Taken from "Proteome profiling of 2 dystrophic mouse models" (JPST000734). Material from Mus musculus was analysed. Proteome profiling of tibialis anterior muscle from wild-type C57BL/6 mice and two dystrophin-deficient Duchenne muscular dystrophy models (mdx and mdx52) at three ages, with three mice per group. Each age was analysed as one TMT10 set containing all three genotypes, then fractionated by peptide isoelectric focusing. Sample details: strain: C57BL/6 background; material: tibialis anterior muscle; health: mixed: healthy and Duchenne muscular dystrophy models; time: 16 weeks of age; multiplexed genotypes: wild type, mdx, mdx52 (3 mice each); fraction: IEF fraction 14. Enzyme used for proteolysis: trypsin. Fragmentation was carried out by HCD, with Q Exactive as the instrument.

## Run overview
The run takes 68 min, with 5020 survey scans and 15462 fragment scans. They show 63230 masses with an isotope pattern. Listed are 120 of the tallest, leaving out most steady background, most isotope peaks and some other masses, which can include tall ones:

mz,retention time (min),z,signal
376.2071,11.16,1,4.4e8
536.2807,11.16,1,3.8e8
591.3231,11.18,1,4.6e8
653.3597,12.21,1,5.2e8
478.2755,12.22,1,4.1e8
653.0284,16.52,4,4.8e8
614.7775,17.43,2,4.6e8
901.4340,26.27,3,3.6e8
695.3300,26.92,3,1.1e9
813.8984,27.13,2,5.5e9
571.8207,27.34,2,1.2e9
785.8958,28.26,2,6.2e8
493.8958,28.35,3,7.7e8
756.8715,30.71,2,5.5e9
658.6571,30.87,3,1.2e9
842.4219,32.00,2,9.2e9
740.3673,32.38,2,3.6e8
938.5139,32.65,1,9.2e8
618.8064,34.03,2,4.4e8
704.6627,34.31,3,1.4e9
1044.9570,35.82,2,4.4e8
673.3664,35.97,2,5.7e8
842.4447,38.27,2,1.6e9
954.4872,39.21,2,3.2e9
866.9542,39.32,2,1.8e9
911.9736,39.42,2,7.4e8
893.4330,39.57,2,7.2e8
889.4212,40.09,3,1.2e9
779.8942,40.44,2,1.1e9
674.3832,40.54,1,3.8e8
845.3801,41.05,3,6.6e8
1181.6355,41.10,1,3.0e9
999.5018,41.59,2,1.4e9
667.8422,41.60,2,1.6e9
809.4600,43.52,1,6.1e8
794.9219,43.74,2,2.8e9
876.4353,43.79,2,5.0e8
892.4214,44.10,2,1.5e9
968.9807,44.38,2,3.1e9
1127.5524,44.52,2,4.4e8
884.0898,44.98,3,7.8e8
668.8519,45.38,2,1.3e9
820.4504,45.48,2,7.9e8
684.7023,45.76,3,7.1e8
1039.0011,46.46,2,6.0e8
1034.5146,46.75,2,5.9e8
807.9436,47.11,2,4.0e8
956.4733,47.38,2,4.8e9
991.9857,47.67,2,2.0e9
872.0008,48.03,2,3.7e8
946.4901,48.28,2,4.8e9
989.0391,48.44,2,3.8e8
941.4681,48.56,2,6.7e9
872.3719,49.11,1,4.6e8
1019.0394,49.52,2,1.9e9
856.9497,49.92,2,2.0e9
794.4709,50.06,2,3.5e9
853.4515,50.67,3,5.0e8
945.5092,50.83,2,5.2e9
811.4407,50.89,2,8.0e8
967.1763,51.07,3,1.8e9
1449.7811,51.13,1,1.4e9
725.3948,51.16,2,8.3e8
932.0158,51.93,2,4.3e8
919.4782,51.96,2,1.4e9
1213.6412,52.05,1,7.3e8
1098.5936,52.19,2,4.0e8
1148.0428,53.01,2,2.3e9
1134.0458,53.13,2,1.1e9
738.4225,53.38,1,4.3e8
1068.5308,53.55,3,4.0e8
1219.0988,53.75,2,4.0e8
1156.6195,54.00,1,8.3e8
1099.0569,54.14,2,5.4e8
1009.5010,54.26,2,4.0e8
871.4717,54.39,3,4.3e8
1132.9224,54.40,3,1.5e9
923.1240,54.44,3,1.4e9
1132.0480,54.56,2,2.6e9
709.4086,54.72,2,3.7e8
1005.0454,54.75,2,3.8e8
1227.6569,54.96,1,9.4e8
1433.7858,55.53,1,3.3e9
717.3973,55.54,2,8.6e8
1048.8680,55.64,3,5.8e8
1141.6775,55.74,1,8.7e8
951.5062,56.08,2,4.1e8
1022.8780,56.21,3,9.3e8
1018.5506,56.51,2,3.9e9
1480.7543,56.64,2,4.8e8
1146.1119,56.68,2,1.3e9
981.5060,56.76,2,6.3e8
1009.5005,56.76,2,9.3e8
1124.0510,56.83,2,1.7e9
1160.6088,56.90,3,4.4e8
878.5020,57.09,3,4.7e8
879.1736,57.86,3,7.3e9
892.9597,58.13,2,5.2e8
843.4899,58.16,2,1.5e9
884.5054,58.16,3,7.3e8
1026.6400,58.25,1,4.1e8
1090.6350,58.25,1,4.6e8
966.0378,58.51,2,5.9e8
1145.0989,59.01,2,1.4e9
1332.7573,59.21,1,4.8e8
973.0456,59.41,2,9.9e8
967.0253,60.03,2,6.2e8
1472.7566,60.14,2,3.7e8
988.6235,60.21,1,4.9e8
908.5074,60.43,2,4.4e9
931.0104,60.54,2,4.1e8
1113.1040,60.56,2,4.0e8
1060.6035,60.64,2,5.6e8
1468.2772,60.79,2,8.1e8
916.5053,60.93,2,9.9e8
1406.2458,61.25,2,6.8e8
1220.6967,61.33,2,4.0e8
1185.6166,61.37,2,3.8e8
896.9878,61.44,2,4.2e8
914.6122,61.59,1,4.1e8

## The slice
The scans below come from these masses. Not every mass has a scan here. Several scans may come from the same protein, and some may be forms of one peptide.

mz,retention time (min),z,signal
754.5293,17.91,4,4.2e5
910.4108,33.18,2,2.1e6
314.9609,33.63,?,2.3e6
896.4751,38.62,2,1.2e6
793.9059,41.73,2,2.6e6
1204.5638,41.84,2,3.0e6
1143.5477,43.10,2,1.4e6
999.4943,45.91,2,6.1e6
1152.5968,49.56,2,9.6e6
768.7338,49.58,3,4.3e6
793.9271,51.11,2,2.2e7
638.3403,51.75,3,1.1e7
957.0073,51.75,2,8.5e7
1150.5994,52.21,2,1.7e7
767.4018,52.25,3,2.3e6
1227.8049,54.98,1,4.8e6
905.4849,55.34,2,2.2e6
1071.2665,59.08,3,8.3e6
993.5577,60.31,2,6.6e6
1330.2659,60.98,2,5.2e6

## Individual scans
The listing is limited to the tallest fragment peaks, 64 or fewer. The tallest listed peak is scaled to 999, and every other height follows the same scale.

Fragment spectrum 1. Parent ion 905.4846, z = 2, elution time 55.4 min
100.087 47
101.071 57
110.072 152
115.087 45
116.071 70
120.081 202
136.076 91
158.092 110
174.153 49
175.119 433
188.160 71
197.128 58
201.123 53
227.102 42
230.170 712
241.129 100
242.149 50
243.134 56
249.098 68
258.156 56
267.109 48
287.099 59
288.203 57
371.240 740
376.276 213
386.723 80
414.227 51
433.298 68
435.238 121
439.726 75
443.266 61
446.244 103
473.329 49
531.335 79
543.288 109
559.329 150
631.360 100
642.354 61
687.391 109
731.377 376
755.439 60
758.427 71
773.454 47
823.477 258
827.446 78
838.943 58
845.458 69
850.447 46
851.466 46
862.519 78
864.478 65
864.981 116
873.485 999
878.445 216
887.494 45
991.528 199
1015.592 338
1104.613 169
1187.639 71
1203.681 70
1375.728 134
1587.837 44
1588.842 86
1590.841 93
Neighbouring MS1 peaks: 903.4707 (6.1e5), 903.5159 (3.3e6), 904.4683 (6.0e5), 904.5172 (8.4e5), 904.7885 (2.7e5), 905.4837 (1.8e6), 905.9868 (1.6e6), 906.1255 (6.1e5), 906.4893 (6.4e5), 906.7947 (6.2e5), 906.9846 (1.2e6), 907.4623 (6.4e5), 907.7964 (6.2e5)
Peak labels:
175.12  y1 +R
435.24  y3 +LM[+15.9949]
559.33  b2 +[+229.1629]-TK[+100.0160]
731.38  b4 +GD
878.45  b5 +F
991.53  b6 +I
1104.61  b7 +L
1203.68  b8 +V
1375.73  b10 +GD
158.09  y1-NH3
258.16  y2-CH4SO
371.24  y3-CH4SO
543.29  y5-CH4SO
642.35  y6-CH4SO
755.44  y7-CH4SO
1015.59  y9-CH4SO
1187.64  y11-CH4SO
531.34  a2
850.45  a5
873.49  p-CH4SO^2+
120.08  imm F
230.17  whole tag
ID: [+229.1629]-TK[+100.0160]GDFILVGDLM[+15.9949]R
Probability correct: 0.90

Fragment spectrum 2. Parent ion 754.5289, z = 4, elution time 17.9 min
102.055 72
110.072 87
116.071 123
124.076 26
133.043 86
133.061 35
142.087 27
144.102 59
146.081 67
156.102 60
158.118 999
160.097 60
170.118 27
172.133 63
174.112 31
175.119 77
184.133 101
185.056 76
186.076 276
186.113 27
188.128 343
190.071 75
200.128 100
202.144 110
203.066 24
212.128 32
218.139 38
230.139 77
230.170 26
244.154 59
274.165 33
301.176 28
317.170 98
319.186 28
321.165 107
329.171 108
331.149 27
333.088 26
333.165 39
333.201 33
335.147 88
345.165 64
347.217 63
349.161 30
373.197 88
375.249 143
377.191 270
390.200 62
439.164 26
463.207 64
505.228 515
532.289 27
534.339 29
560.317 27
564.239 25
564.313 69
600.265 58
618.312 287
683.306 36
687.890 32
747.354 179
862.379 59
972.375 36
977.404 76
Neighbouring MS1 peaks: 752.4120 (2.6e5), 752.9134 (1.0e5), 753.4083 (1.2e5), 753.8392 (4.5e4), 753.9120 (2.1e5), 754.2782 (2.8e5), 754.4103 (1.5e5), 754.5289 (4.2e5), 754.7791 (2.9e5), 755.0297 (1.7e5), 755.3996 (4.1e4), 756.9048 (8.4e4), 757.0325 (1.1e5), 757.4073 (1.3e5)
Peak labels:
175.12  y1 +R
335.15  y2 +C[+57.0215]
463.21  y3 +Q
600.27  y4 +H
390.20  b1 +[+229.1629]-C[+57.0215]
505.23  b2 +D
618.31  b3 +L
747.35  b4 +E
862.38  b5 +D
977.40  b6 +D
683.31  y5-CH4SO
972.38  y7-CH4SO
333.09  internal DC[+57.0215]G
102.06  imm E
110.07  imm H
133.04  imm C(cam)
230.17  whole tag
ID: [+229.1629]-C[+57.0215]DLEDDC[+57.0215]GDNSDESHC[+57.0215]EM[+15.9949]HQC[+57.0215]R at M+1
Probability correct: 0.85

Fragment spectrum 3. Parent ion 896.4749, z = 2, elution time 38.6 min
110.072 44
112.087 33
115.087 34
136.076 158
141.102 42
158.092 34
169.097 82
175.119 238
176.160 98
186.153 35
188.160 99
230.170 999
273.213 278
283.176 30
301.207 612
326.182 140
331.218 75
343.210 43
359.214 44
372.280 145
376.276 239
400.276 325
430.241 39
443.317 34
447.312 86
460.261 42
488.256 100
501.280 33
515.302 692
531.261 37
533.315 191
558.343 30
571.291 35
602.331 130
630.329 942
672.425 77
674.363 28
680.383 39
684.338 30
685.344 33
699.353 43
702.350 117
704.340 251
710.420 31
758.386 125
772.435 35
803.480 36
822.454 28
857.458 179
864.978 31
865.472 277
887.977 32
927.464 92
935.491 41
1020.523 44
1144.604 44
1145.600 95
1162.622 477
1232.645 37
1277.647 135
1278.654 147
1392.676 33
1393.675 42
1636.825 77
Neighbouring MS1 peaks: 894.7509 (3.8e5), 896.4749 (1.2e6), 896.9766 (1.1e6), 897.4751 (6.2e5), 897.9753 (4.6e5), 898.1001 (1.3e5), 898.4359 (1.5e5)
Peak labels:
175.12  y1 +R
343.21  y3 +PA
430.24  y4 +S
501.28  y5 +A
602.33  y6 +T
772.44  y8 +VA
935.49  y9 +Y
1162.62  y11 +QV
1277.65  y12 +N[+0.9840]
1392.68  y13 +D
301.21  b1 +[+229.1629]-A
400.28  b2 +V
515.30  b3 +D
630.33  b4 +N[+0.9840]
758.39  b5 +Q
857.46  b6 +V
1020.52  b7 +Y
158.09  y1-NH3
326.18  y3-NH3
1144.60  y11-H2O
1145.60  y11-NH3
273.21  a1
372.28  a2
141.10  internal PA-CO
169.10  internal PA
112.09  imm R-NH3
136.08  imm Y
230.17  whole tag
1278.65  y12 M+1
1393.68  y13 M+1
ID: [+229.1629]-AVDN[+0.9840]QVYVATASPAR
Probability correct: 0.99

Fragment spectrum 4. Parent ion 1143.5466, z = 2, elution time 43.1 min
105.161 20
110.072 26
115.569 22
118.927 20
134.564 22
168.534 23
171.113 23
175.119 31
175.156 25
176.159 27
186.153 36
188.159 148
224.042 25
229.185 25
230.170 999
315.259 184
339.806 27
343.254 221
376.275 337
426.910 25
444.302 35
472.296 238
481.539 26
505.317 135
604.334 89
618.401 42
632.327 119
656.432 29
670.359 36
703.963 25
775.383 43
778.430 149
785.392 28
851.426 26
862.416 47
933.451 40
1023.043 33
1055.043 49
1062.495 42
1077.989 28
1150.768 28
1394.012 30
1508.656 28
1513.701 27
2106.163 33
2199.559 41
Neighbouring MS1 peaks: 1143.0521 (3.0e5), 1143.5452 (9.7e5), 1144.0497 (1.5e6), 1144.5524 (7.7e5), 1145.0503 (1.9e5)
Peak labels:
376.28  y1 +K[+229.1629]
505.32  y2 +E
618.40  y3 +I
778.43  y4 +C[+57.0215]
343.25  b1 +[+229.1629]-I
472.30  b2 +E
632.33  b3 +C[+57.0215]
775.38  b4 +E[+14.0157]
862.42  b5 +S
933.45  b6 +A
1062.50  b7 +E
1508.66  b11
315.26  a1
444.30  a2
604.33  a3
230.17  whole tag
ID: [+229.1629]-IEC[+57.0215]E[+14.0157]SAETTEDC[+57.0215]IEK[+229.1629]
Probability correct: 0.90

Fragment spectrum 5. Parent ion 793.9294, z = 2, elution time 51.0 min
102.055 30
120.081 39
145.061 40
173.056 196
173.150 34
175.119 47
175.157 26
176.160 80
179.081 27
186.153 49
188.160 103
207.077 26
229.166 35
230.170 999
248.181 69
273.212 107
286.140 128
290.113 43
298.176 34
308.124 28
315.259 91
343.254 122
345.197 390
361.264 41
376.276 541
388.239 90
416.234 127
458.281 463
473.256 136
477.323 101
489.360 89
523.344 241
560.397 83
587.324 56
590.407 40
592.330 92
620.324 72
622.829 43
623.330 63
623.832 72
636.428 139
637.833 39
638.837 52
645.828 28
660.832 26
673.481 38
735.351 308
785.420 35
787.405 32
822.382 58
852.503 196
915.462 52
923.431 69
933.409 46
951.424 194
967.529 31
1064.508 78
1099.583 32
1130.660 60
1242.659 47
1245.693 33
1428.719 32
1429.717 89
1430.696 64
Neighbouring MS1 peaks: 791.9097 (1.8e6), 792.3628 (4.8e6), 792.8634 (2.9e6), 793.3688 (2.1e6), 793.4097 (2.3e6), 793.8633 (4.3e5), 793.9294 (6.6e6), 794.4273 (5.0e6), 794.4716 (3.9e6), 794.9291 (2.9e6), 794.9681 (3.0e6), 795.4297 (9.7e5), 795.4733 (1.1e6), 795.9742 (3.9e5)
Peak labels:
376.28  y1 +K[+229.1629]
523.34  y2 +F
636.43  y3 +I
852.50  y5 +SE
967.53  y6 +D
1242.66  y9 +AGF
345.20  b1 +[+229.1629]-D
416.23  b2 +A
473.26  b3 +G
620.32  b4 +F
735.35  b5 +D
822.38  b6 +S
951.42  b7 +E
1064.51  b8 +I
933.41  b7-H2O
388.24  a2
592.33  a4
923.43  a7
785.42  p-NH3^2+
102.06  imm E
120.08  imm F
230.17  whole tag
ID: [+229.1629]-DAGFDSEIFK[+229.1629]
Probability correct: 0.99
Likely co-fragmented peptide: [+229.1629]-LDEAEQLALK[+229.1629] (2+, m/z 794.47): b2 458.28, y2 489.36, y3 560.40, b3 587.32, y4 673.48, b5 787.41, b6 915.46, b8 1099.58, y8 1130.66, y9 1245.69

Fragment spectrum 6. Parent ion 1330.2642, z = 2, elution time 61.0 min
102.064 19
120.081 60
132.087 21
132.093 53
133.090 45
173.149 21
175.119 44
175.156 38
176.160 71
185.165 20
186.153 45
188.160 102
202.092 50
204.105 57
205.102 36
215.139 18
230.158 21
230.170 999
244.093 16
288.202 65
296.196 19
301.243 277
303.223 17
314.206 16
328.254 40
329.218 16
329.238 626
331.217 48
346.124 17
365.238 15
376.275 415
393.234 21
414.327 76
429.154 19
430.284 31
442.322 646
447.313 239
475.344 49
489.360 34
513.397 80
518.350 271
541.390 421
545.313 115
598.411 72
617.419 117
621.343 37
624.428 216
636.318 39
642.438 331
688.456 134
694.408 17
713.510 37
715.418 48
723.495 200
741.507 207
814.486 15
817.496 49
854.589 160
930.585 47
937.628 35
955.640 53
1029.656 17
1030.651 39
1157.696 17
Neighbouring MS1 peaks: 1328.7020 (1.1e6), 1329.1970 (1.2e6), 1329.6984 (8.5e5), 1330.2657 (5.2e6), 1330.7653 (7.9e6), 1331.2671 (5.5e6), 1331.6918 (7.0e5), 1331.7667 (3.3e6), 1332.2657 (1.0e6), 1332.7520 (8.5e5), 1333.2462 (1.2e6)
Peak labels:
376.28  y1 +K[+229.1629]
447.31  y2 +A
518.35  y3 +A
617.42  y4 +V
688.46  y5 +A
817.50  y6 +E
930.59  y7 +L
1029.66  y8 +V
329.24  b1 +[+229.1629]-V
442.32  b2 +L
541.39  b3 +V
642.44  b4 +T
741.51  b5 +V
854.59  b6 +L
955.64  b7 +T
1157.70  b9 +SD
430.28  y2-NH3
624.43  b4-H2O
723.50  b5-H2O
937.63  b7-H2O
301.24  a1
414.33  a2
513.40  a3
713.51  a5
215.14  internal LT
244.09  internal DQ
296.20  internal LVT-H2O
314.21  internal LVT
346.12  internal TED
230.17  whole tag
ID: [+229.1629]-VLVTVLTSDQTEDVLEAVAAK[+229.1629]
Probability correct: 0.99

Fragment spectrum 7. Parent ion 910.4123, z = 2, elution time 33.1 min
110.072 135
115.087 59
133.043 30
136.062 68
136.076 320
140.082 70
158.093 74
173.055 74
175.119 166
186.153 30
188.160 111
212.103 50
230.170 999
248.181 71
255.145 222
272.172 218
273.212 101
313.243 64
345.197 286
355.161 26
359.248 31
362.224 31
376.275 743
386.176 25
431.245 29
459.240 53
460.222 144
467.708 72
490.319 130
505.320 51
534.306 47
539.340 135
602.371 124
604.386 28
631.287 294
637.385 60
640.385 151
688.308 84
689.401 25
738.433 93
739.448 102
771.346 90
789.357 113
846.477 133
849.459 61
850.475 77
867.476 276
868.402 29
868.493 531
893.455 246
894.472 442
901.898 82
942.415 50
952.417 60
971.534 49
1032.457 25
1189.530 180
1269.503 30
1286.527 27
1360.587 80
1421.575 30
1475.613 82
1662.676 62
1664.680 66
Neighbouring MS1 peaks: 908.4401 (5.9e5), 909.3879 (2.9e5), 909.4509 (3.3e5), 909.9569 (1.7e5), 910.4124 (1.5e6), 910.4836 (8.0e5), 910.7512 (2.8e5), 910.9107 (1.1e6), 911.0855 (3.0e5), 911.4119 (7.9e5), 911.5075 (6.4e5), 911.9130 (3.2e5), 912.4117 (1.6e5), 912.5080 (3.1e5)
Peak labels:
175.12  y1 +R
272.17  y2 +P
534.31  y4 +YV
868.40  y7 +SC[+57.0215]S
1189.53  y10 +GTY
1360.59  y12 +GN
1475.61  y13 +N[+0.9840]
345.20  b1 +[+229.1629]-D
460.22  b2 +N[+0.9840]
631.29  b4 +GN
688.31  b5 +G
789.36  b6 +T
952.42  b7 +Y
1286.53  b10 +SC[+57.0215]S
158.09  y1-NH3
255.15  y2-NH3
771.35  b6-H2O
1269.50  b10-NH3
901.90  p-NH3^2+
133.04  imm C(cam)
136.08  imm Y
230.17  whole tag
ID: [+229.1629]-DN[+0.9840]GNGTYSC[+57.0215]SYVPR
Probability correct: 0.90
Also possible: [+229.1629]-DNGN[+0.9840]GTYSC[+57.0215]SYVPR (0.10)
The doubt is over which residue is modified.

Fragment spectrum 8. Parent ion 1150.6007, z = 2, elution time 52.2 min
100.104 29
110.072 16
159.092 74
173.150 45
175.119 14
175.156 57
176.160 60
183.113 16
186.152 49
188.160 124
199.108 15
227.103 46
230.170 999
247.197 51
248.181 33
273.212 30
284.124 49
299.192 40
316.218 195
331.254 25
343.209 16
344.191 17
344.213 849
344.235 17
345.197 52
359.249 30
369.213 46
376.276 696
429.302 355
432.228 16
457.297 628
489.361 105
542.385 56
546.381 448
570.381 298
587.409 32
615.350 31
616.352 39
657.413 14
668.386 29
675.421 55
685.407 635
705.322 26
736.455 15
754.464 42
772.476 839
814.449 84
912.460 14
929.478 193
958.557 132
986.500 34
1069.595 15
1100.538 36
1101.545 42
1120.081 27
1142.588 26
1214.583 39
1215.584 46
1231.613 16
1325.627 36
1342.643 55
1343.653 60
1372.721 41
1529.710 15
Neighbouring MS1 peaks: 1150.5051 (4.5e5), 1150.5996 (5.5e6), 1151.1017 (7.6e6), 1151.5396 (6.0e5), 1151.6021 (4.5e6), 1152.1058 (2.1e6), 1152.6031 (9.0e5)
Peak labels:
376.28  y1 +K[+229.1629]
489.36  y2 +L
546.38  y3 +G
675.42  y4 +E
772.48  y5 +P
958.56  y6 +W
344.21  b1 +[+229.1629]-N
457.30  b2 +L
570.38  b3 +I
685.41  b4 +D
814.45  b5 +E
929.48  b6 +D
986.50  b7 +G
1100.54  b8 +N
1214.58  b9 +N
1342.64  b10 +Q
359.25  y1-NH3
657.41  y4-H2O
754.46  y5-H2O
1069.60  y7-NH3
668.39  b4-NH3
1325.63  b10-NH3
316.22  a1
429.30  a2
542.39  a3
199.11  internal PE-CO
227.10  internal PE
284.12  internal PEG
159.09  imm W
230.17  whole tag
1101.55  b8 M+1
1215.58  b9 M+1
1343.65  b10 M+1
ID: [+229.1629]-NLIDEDGNNQWPEGLK[+229.1629]
Probability correct: 0.99

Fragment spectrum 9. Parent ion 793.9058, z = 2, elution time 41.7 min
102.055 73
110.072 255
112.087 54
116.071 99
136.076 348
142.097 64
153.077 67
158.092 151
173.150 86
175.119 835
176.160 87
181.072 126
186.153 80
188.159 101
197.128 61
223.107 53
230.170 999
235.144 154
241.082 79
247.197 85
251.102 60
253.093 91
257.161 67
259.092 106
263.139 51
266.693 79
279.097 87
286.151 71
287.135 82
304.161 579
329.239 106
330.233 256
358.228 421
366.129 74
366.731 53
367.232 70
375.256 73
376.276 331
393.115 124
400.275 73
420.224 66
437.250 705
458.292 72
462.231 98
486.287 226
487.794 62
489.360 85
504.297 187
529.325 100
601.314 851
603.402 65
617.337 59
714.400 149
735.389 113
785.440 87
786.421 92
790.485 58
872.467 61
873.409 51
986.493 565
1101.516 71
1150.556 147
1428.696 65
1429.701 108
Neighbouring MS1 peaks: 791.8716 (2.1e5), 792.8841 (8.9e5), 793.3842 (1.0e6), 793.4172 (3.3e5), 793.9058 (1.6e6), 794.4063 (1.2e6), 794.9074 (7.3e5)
Peak labels:
175.12  y1 +R
437.25  y3 +YV
873.41  y7
986.49  y8 +L
1101.52  y9 +N[+0.9840]
358.23  b1 +[+229.1629]-Q
486.29  b2 +Q
601.31  b3 +N[+0.9840]
714.40  b4 +L
785.44  b5 +A
872.47  b6 +S
1150.56  b8 +YD
158.09  y1-NH3
257.16  y2-NH3
420.22  y3-NH3
330.23  a1
458.29  a2
223.11  internal SY-CO
235.14  internal YV-CO
251.10  internal SY
263.14  internal YV
279.10  internal YD
366.13  internal SYD
112.09  imm R-NH3
136.08  imm Y
230.17  whole tag
ID: [+229.1629]-QQN[+0.9840]LASYDYVR
Probability correct: 0.99

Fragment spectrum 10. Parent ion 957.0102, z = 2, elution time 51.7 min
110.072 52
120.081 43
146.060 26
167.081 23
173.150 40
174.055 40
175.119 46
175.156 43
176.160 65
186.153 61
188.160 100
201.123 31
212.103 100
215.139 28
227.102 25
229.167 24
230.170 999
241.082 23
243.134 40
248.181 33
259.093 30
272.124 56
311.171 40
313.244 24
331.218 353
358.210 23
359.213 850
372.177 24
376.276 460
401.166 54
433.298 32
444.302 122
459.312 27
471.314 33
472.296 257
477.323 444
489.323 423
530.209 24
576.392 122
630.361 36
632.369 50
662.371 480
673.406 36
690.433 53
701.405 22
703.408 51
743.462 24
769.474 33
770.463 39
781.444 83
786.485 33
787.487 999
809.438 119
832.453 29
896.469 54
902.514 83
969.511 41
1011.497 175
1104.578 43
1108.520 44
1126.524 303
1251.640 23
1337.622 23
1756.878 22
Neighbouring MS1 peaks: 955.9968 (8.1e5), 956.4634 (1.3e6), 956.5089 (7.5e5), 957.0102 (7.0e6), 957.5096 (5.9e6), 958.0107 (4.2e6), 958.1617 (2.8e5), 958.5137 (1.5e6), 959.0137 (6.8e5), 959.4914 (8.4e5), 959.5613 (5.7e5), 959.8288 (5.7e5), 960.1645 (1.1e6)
Peak labels:
376.28  y1 +K[+229.1629]
477.32  y2 +T
576.39  y3 +V
690.43  y4 +N
787.49  y5 +P
902.51  y6 +D
1104.58  y8 +SD
1251.64  y9 +F
359.21  b1 +[+229.1629]-E
472.30  b2 +L
662.37  b3 +W[+3.9949]
809.44  b4 +F
896.47  b5 +S
1011.50  b6 +D
1126.52  b7 +D
1337.62  b9 +PN
459.31  y2-H2O
673.41  y4-NH3
769.47  y5-H2O
770.46  y5-NH3
1108.52  b7-H2O
331.22  a1
444.30  a2
781.44  a4
201.12  internal VT
212.10  internal PN
311.17  internal PNV
120.08  imm F
230.17  whole tag
ID: [+229.1629]-ELW[+3.9949]FSDDPNVTK[+229.1629]
Probability correct: 0.90

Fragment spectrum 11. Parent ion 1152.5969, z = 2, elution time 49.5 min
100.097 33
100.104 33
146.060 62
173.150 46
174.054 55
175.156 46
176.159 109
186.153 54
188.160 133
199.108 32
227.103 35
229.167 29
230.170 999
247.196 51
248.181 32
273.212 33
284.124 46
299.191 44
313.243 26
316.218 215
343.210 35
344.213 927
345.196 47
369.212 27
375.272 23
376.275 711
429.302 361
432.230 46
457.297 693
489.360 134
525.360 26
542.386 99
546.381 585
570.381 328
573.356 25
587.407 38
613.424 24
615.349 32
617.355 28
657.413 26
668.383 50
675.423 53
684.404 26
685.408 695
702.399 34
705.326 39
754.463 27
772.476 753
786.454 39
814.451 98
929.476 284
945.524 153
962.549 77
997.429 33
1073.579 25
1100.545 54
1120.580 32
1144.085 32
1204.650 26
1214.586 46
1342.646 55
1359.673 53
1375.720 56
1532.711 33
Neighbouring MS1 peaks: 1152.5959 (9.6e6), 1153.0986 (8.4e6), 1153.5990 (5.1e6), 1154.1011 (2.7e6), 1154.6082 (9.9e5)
Against scan 8, the neutral mass is about 3.99 Da heavier. The peaks in common include that scan's b8, b9, b10, y1, y2, y3, y4 and y5. Moved by the same mass: scan 8's y6 to 962.55.
Peak labels:
376.28  y1 +K[+229.1629]
489.36  y2 +L
546.38  y3 +G
675.42  y4 +E
772.48  y5 +P
962.55  y6 +W[+3.9949]
1204.65  y8 +NQ
1375.72  y10 +GN
344.21  b1 +[+229.1629]-N
457.30  b2 +L
570.38  b3 +I
685.41  b4 +D
814.45  b5 +E
929.48  b6 +D
1100.55  b8 +GN
1214.59  b9 +N
1342.65  b10 +Q
1532.71  b11 +W[+3.9949]
657.41  y4-H2O
754.46  y5-H2O
945.52  y6-NH3
1073.58  y7-NH3
668.38  b4-NH3
316.22  a1
429.30  a2
542.39  a3
786.45  a5
1144.09  p-NH3^2+
199.11  internal PE-CO
227.10  internal PE
284.12  internal PEG
230.17  whole tag
ID: [+229.1629]-NLIDEDGNNQW[+3.9949]PEGLK[+229.1629]
Probability correct: 0.90

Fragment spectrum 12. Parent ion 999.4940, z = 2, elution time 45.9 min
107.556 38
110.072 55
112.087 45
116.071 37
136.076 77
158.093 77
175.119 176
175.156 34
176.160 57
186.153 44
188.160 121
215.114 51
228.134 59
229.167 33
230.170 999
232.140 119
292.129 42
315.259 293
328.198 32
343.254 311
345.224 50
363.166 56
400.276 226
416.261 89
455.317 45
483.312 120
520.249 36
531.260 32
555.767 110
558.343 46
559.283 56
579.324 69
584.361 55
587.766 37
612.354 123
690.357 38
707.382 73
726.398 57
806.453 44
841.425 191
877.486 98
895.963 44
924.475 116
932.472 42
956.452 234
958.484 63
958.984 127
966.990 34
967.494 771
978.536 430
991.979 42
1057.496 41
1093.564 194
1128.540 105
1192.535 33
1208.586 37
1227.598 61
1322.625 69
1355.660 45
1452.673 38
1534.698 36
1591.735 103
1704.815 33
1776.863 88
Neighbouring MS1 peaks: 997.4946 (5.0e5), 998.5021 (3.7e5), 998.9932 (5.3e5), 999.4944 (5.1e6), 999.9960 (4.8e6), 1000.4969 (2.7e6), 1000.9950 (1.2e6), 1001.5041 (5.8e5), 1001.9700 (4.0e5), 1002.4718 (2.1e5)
Peak labels:
175.12  y1 +R
232.14  y2 +G
345.22  y3 +I
416.26  y4 +A
579.32  y5 +Y
707.38  y6 +Q
806.45  y7 +V
877.49  y8 +A
978.54  y9 +T
1093.56  y10 +D
1208.59  y11 +D
1322.63  y12 +N
343.25  b1 +[+229.1629]-L
400.28  b2 +G
1192.54  b9
158.09  y1-NH3
215.11  y2-NH3
328.20  y3-NH3
690.36  y6-NH3
1591.74  y15-CH4SO
483.31  b3-CH4SO
612.35  b4-CH4SO
726.40  b5-CH4SO
841.43  b6-CH4SO
956.45  b7-CH4SO
1057.50  b8-CH4SO
1128.54  b9-CH4SO
1227.60  b10-CH4SO
1355.66  b11-CH4SO
315.26  a1
967.49  p-CH4SO^2+
363.17  internal QYA
112.09  imm R-NH3
136.08  imm Y
230.17  whole tag
ID: [+229.1629]-LGM[+15.9949]ENDDTAVQYAIGR
Probability correct: 0.99

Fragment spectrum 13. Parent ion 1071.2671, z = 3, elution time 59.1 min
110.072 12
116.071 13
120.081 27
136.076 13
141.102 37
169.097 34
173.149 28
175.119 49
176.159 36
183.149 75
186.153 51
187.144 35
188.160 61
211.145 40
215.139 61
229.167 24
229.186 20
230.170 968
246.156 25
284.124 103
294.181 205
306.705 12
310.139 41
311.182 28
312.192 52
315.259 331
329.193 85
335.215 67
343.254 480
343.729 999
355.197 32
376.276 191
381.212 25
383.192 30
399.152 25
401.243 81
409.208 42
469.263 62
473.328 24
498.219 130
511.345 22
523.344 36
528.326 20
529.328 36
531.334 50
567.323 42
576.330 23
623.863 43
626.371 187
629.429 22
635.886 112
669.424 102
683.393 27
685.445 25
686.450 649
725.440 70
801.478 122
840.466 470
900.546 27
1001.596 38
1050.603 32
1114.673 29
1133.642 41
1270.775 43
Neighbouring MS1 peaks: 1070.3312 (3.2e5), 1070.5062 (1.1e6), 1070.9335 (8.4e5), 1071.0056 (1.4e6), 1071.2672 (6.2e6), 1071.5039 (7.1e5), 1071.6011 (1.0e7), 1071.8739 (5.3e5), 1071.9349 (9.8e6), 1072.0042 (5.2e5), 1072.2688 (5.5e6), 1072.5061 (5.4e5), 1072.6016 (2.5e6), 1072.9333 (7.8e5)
Peak labels:
376.28  y1 +K[+229.1629]
629.43  y3 +PR
686.45  y4 +G
343.73  y4^2+
801.48  y5 +N[+0.9840]
401.24  y5^2+
900.55  y6 +V
1001.60  y7 +T
1114.67  y8 +L
1270.78  y10 +GV
635.89  y10^2+
343.25  b1 +[+229.1629]-I
511.35  b3 +PA
626.37  b4 +D
725.44  b5 +V
840.47  b6 +D
1050.60  b8 +PL
306.71  y3-NH3^2+
669.42  y4-NH3
335.22  y4-NH3^2+
1133.64  b9-H2O
315.26  a1
141.10  internal PA-CO
169.10  internal PA
183.15  internal PL-CO
187.14  internal LT-CO
211.15  internal PL
215.14  internal LT
284.12  internal PAD
294.18  internal PLT-H2O
311.18  internal GPR
312.19  internal PLT
383.19  internal PADV
498.22  internal PADVD
230.17  whole tag
ID: [+229.1629]-IPADVDPLTITSSLSSDGVLTVN[+0.9840]GPRK[+229.1629]
Probability correct: 0.99

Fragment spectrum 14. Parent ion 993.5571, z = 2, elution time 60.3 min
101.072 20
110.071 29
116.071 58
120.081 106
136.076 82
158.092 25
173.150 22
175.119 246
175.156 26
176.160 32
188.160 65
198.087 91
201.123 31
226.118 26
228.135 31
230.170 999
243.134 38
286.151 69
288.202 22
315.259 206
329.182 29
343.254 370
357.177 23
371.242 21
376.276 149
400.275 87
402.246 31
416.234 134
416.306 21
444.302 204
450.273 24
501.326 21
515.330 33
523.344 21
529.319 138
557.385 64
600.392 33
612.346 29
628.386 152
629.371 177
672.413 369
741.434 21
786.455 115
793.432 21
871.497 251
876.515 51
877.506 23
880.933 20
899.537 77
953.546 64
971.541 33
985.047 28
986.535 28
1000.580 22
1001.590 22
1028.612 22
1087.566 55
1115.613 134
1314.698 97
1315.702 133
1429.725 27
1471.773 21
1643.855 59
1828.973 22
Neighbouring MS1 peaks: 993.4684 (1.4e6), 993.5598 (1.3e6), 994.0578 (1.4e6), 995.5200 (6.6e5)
Peak labels:
175.12  y1 +R
402.25  y3 +VQ
515.33  y4 +L
629.37  y5 +N
871.50  y7 +LE
1087.57  y9 +TD
1314.70  y11 +NL
1429.73  y12 +D
1643.86  y14 +TL
343.25  b1 +[+229.1629]-L
444.30  b2 +T
557.39  b3 +L
672.41  b4 +D
786.46  b5 +N
899.54  b6 +L
1000.58  b7 +T
1115.61  b8 +D
1471.77  b11 +LEN
158.09  y1-NH3
286.15  y2-NH3
612.35  y5-NH3
315.26  a1
416.31  a2
985.05  p-NH3^2+
228.14  internal NL
243.13  internal LE
329.18  internal NLT
357.18  internal LEN
101.07  imm Q
230.17  whole tag
1001.59  b7 M+1
1315.70  y11 M+1
ID: [+229.1629]-LTLDNLTDLENLVQR
Probability correct: 0.99

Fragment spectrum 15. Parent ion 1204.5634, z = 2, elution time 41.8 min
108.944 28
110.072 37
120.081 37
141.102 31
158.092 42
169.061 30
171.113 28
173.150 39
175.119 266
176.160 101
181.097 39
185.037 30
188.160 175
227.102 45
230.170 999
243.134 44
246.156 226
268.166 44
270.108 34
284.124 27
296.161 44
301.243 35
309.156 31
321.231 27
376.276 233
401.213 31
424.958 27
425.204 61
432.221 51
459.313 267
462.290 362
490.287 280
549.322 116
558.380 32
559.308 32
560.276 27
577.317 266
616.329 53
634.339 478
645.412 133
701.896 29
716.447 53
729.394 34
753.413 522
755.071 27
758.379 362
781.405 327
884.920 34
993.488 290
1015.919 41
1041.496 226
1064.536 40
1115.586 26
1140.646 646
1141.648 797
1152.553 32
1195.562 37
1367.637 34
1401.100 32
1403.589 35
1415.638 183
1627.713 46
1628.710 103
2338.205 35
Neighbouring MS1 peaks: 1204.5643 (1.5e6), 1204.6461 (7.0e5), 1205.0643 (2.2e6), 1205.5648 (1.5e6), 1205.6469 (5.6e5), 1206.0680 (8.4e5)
Peak labels:
175.12  y1 +R
246.16  y2 +A
432.22  y4 +GE
560.28  y5 +Q
758.38  y7 +PT
1041.50  y10 +GPE
1415.64  y14
1627.71  y16 +PD
490.29  b2 +[+229.1629]-PY
577.32  b3 +S
634.34  b4 +G
781.41  b5 +F
993.49  b7 +PD
1064.54  b8 +A
1367.64  b11 +SSE
158.09  y1-NH3
559.31  b3-H2O
616.33  b4-H2O
462.29  a2
549.32  a3
753.41  a5
1195.56  p-H2O^2+
227.10  internal PE
284.12  internal PDA
425.20  internal PEPT
120.08  imm F
230.17  whole tag
ID: [+229.1629]-PYSGFPDASSEGPEPTQGEAR
Probability correct: 0.99

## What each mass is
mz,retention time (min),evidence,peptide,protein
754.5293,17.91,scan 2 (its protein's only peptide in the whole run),[+229.1629]-C[+57.0215]DLEDDC[+57.0215]GDNSDESHC[+57.0215]EM[+15.9949]HQC[+57.0215]R at M+1,Sorl1 (rests on one peptide)
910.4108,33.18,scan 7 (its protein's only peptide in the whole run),[+229.1629]-DN[+0.9840]GNGTYSC[+57.0215]SYVPR (site uncertain),Flna (rests on one peptide)
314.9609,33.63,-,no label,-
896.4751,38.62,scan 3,[+229.1629]-AVDN[+0.9840]QVYVATASPAR,Nit2
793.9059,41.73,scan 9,[+229.1629]-QQN[+0.9840]LASYDYVR,Plec
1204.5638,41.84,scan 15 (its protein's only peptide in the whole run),[+229.1629]-PYSGFPDASSEGPEPTQGEAR,Cavin1 (rests on one peptide)
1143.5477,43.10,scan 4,[+229.1629]-IEC[+57.0215]E[+14.0157]SAETTEDC[+57.0215]IEK[+229.1629],Tf
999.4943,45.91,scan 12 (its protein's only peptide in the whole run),[+229.1629]-LGM[+15.9949]ENDDTAVQYAIGR,Cstf1 (rests on one peptide)
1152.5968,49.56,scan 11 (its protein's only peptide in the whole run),[+229.1629]-NLIDEDGNNQW[+3.9949]PEGLK[+229.1629],Ipo5 (rests on one peptide)
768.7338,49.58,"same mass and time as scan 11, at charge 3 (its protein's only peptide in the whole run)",[+229.1629]-NLIDEDGNNQW[+3.9949]PEGLK[+229.1629],Ipo5 (rests on one peptide)
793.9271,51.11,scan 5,[+229.1629]-DAGFDSEIFK[+229.1629],Myom3
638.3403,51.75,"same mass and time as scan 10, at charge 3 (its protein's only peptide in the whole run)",[+229.1629]-ELW[+3.9949]FSDDPNVTK[+229.1629],Aifm1 (rests on one peptide)
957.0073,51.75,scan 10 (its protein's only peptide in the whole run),[+229.1629]-ELW[+3.9949]FSDDPNVTK[+229.1629],Aifm1 (rests on one peptide)
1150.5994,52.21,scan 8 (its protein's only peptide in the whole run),[+229.1629]-NLIDEDGNNQWPEGLK[+229.1629],Ipo5 (rests on one peptide)
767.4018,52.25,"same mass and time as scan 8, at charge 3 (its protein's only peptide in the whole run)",[+229.1629]-NLIDEDGNNQWPEGLK[+229.1629],Ipo5 (rests on one peptide)
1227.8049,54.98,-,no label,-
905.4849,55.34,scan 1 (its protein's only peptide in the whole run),[+229.1629]-TK[+100.0160]GDFILVGDLM[+15.9949]R,Ddb1 (rests on one peptide)
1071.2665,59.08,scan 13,[+229.1629]-IPADVDPLTITSSLSSDGVLTVN[+0.9840]GPRK[+229.1629],Cryab
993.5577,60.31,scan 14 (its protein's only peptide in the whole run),[+229.1629]-LTLDNLTDLENLVQR,Ankrd23 (rests on one peptide)
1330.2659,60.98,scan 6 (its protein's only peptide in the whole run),[+229.1629]-VLVTVLTSDQTEDVLEAVAAK[+229.1629],Snx17 (rests on one peptide)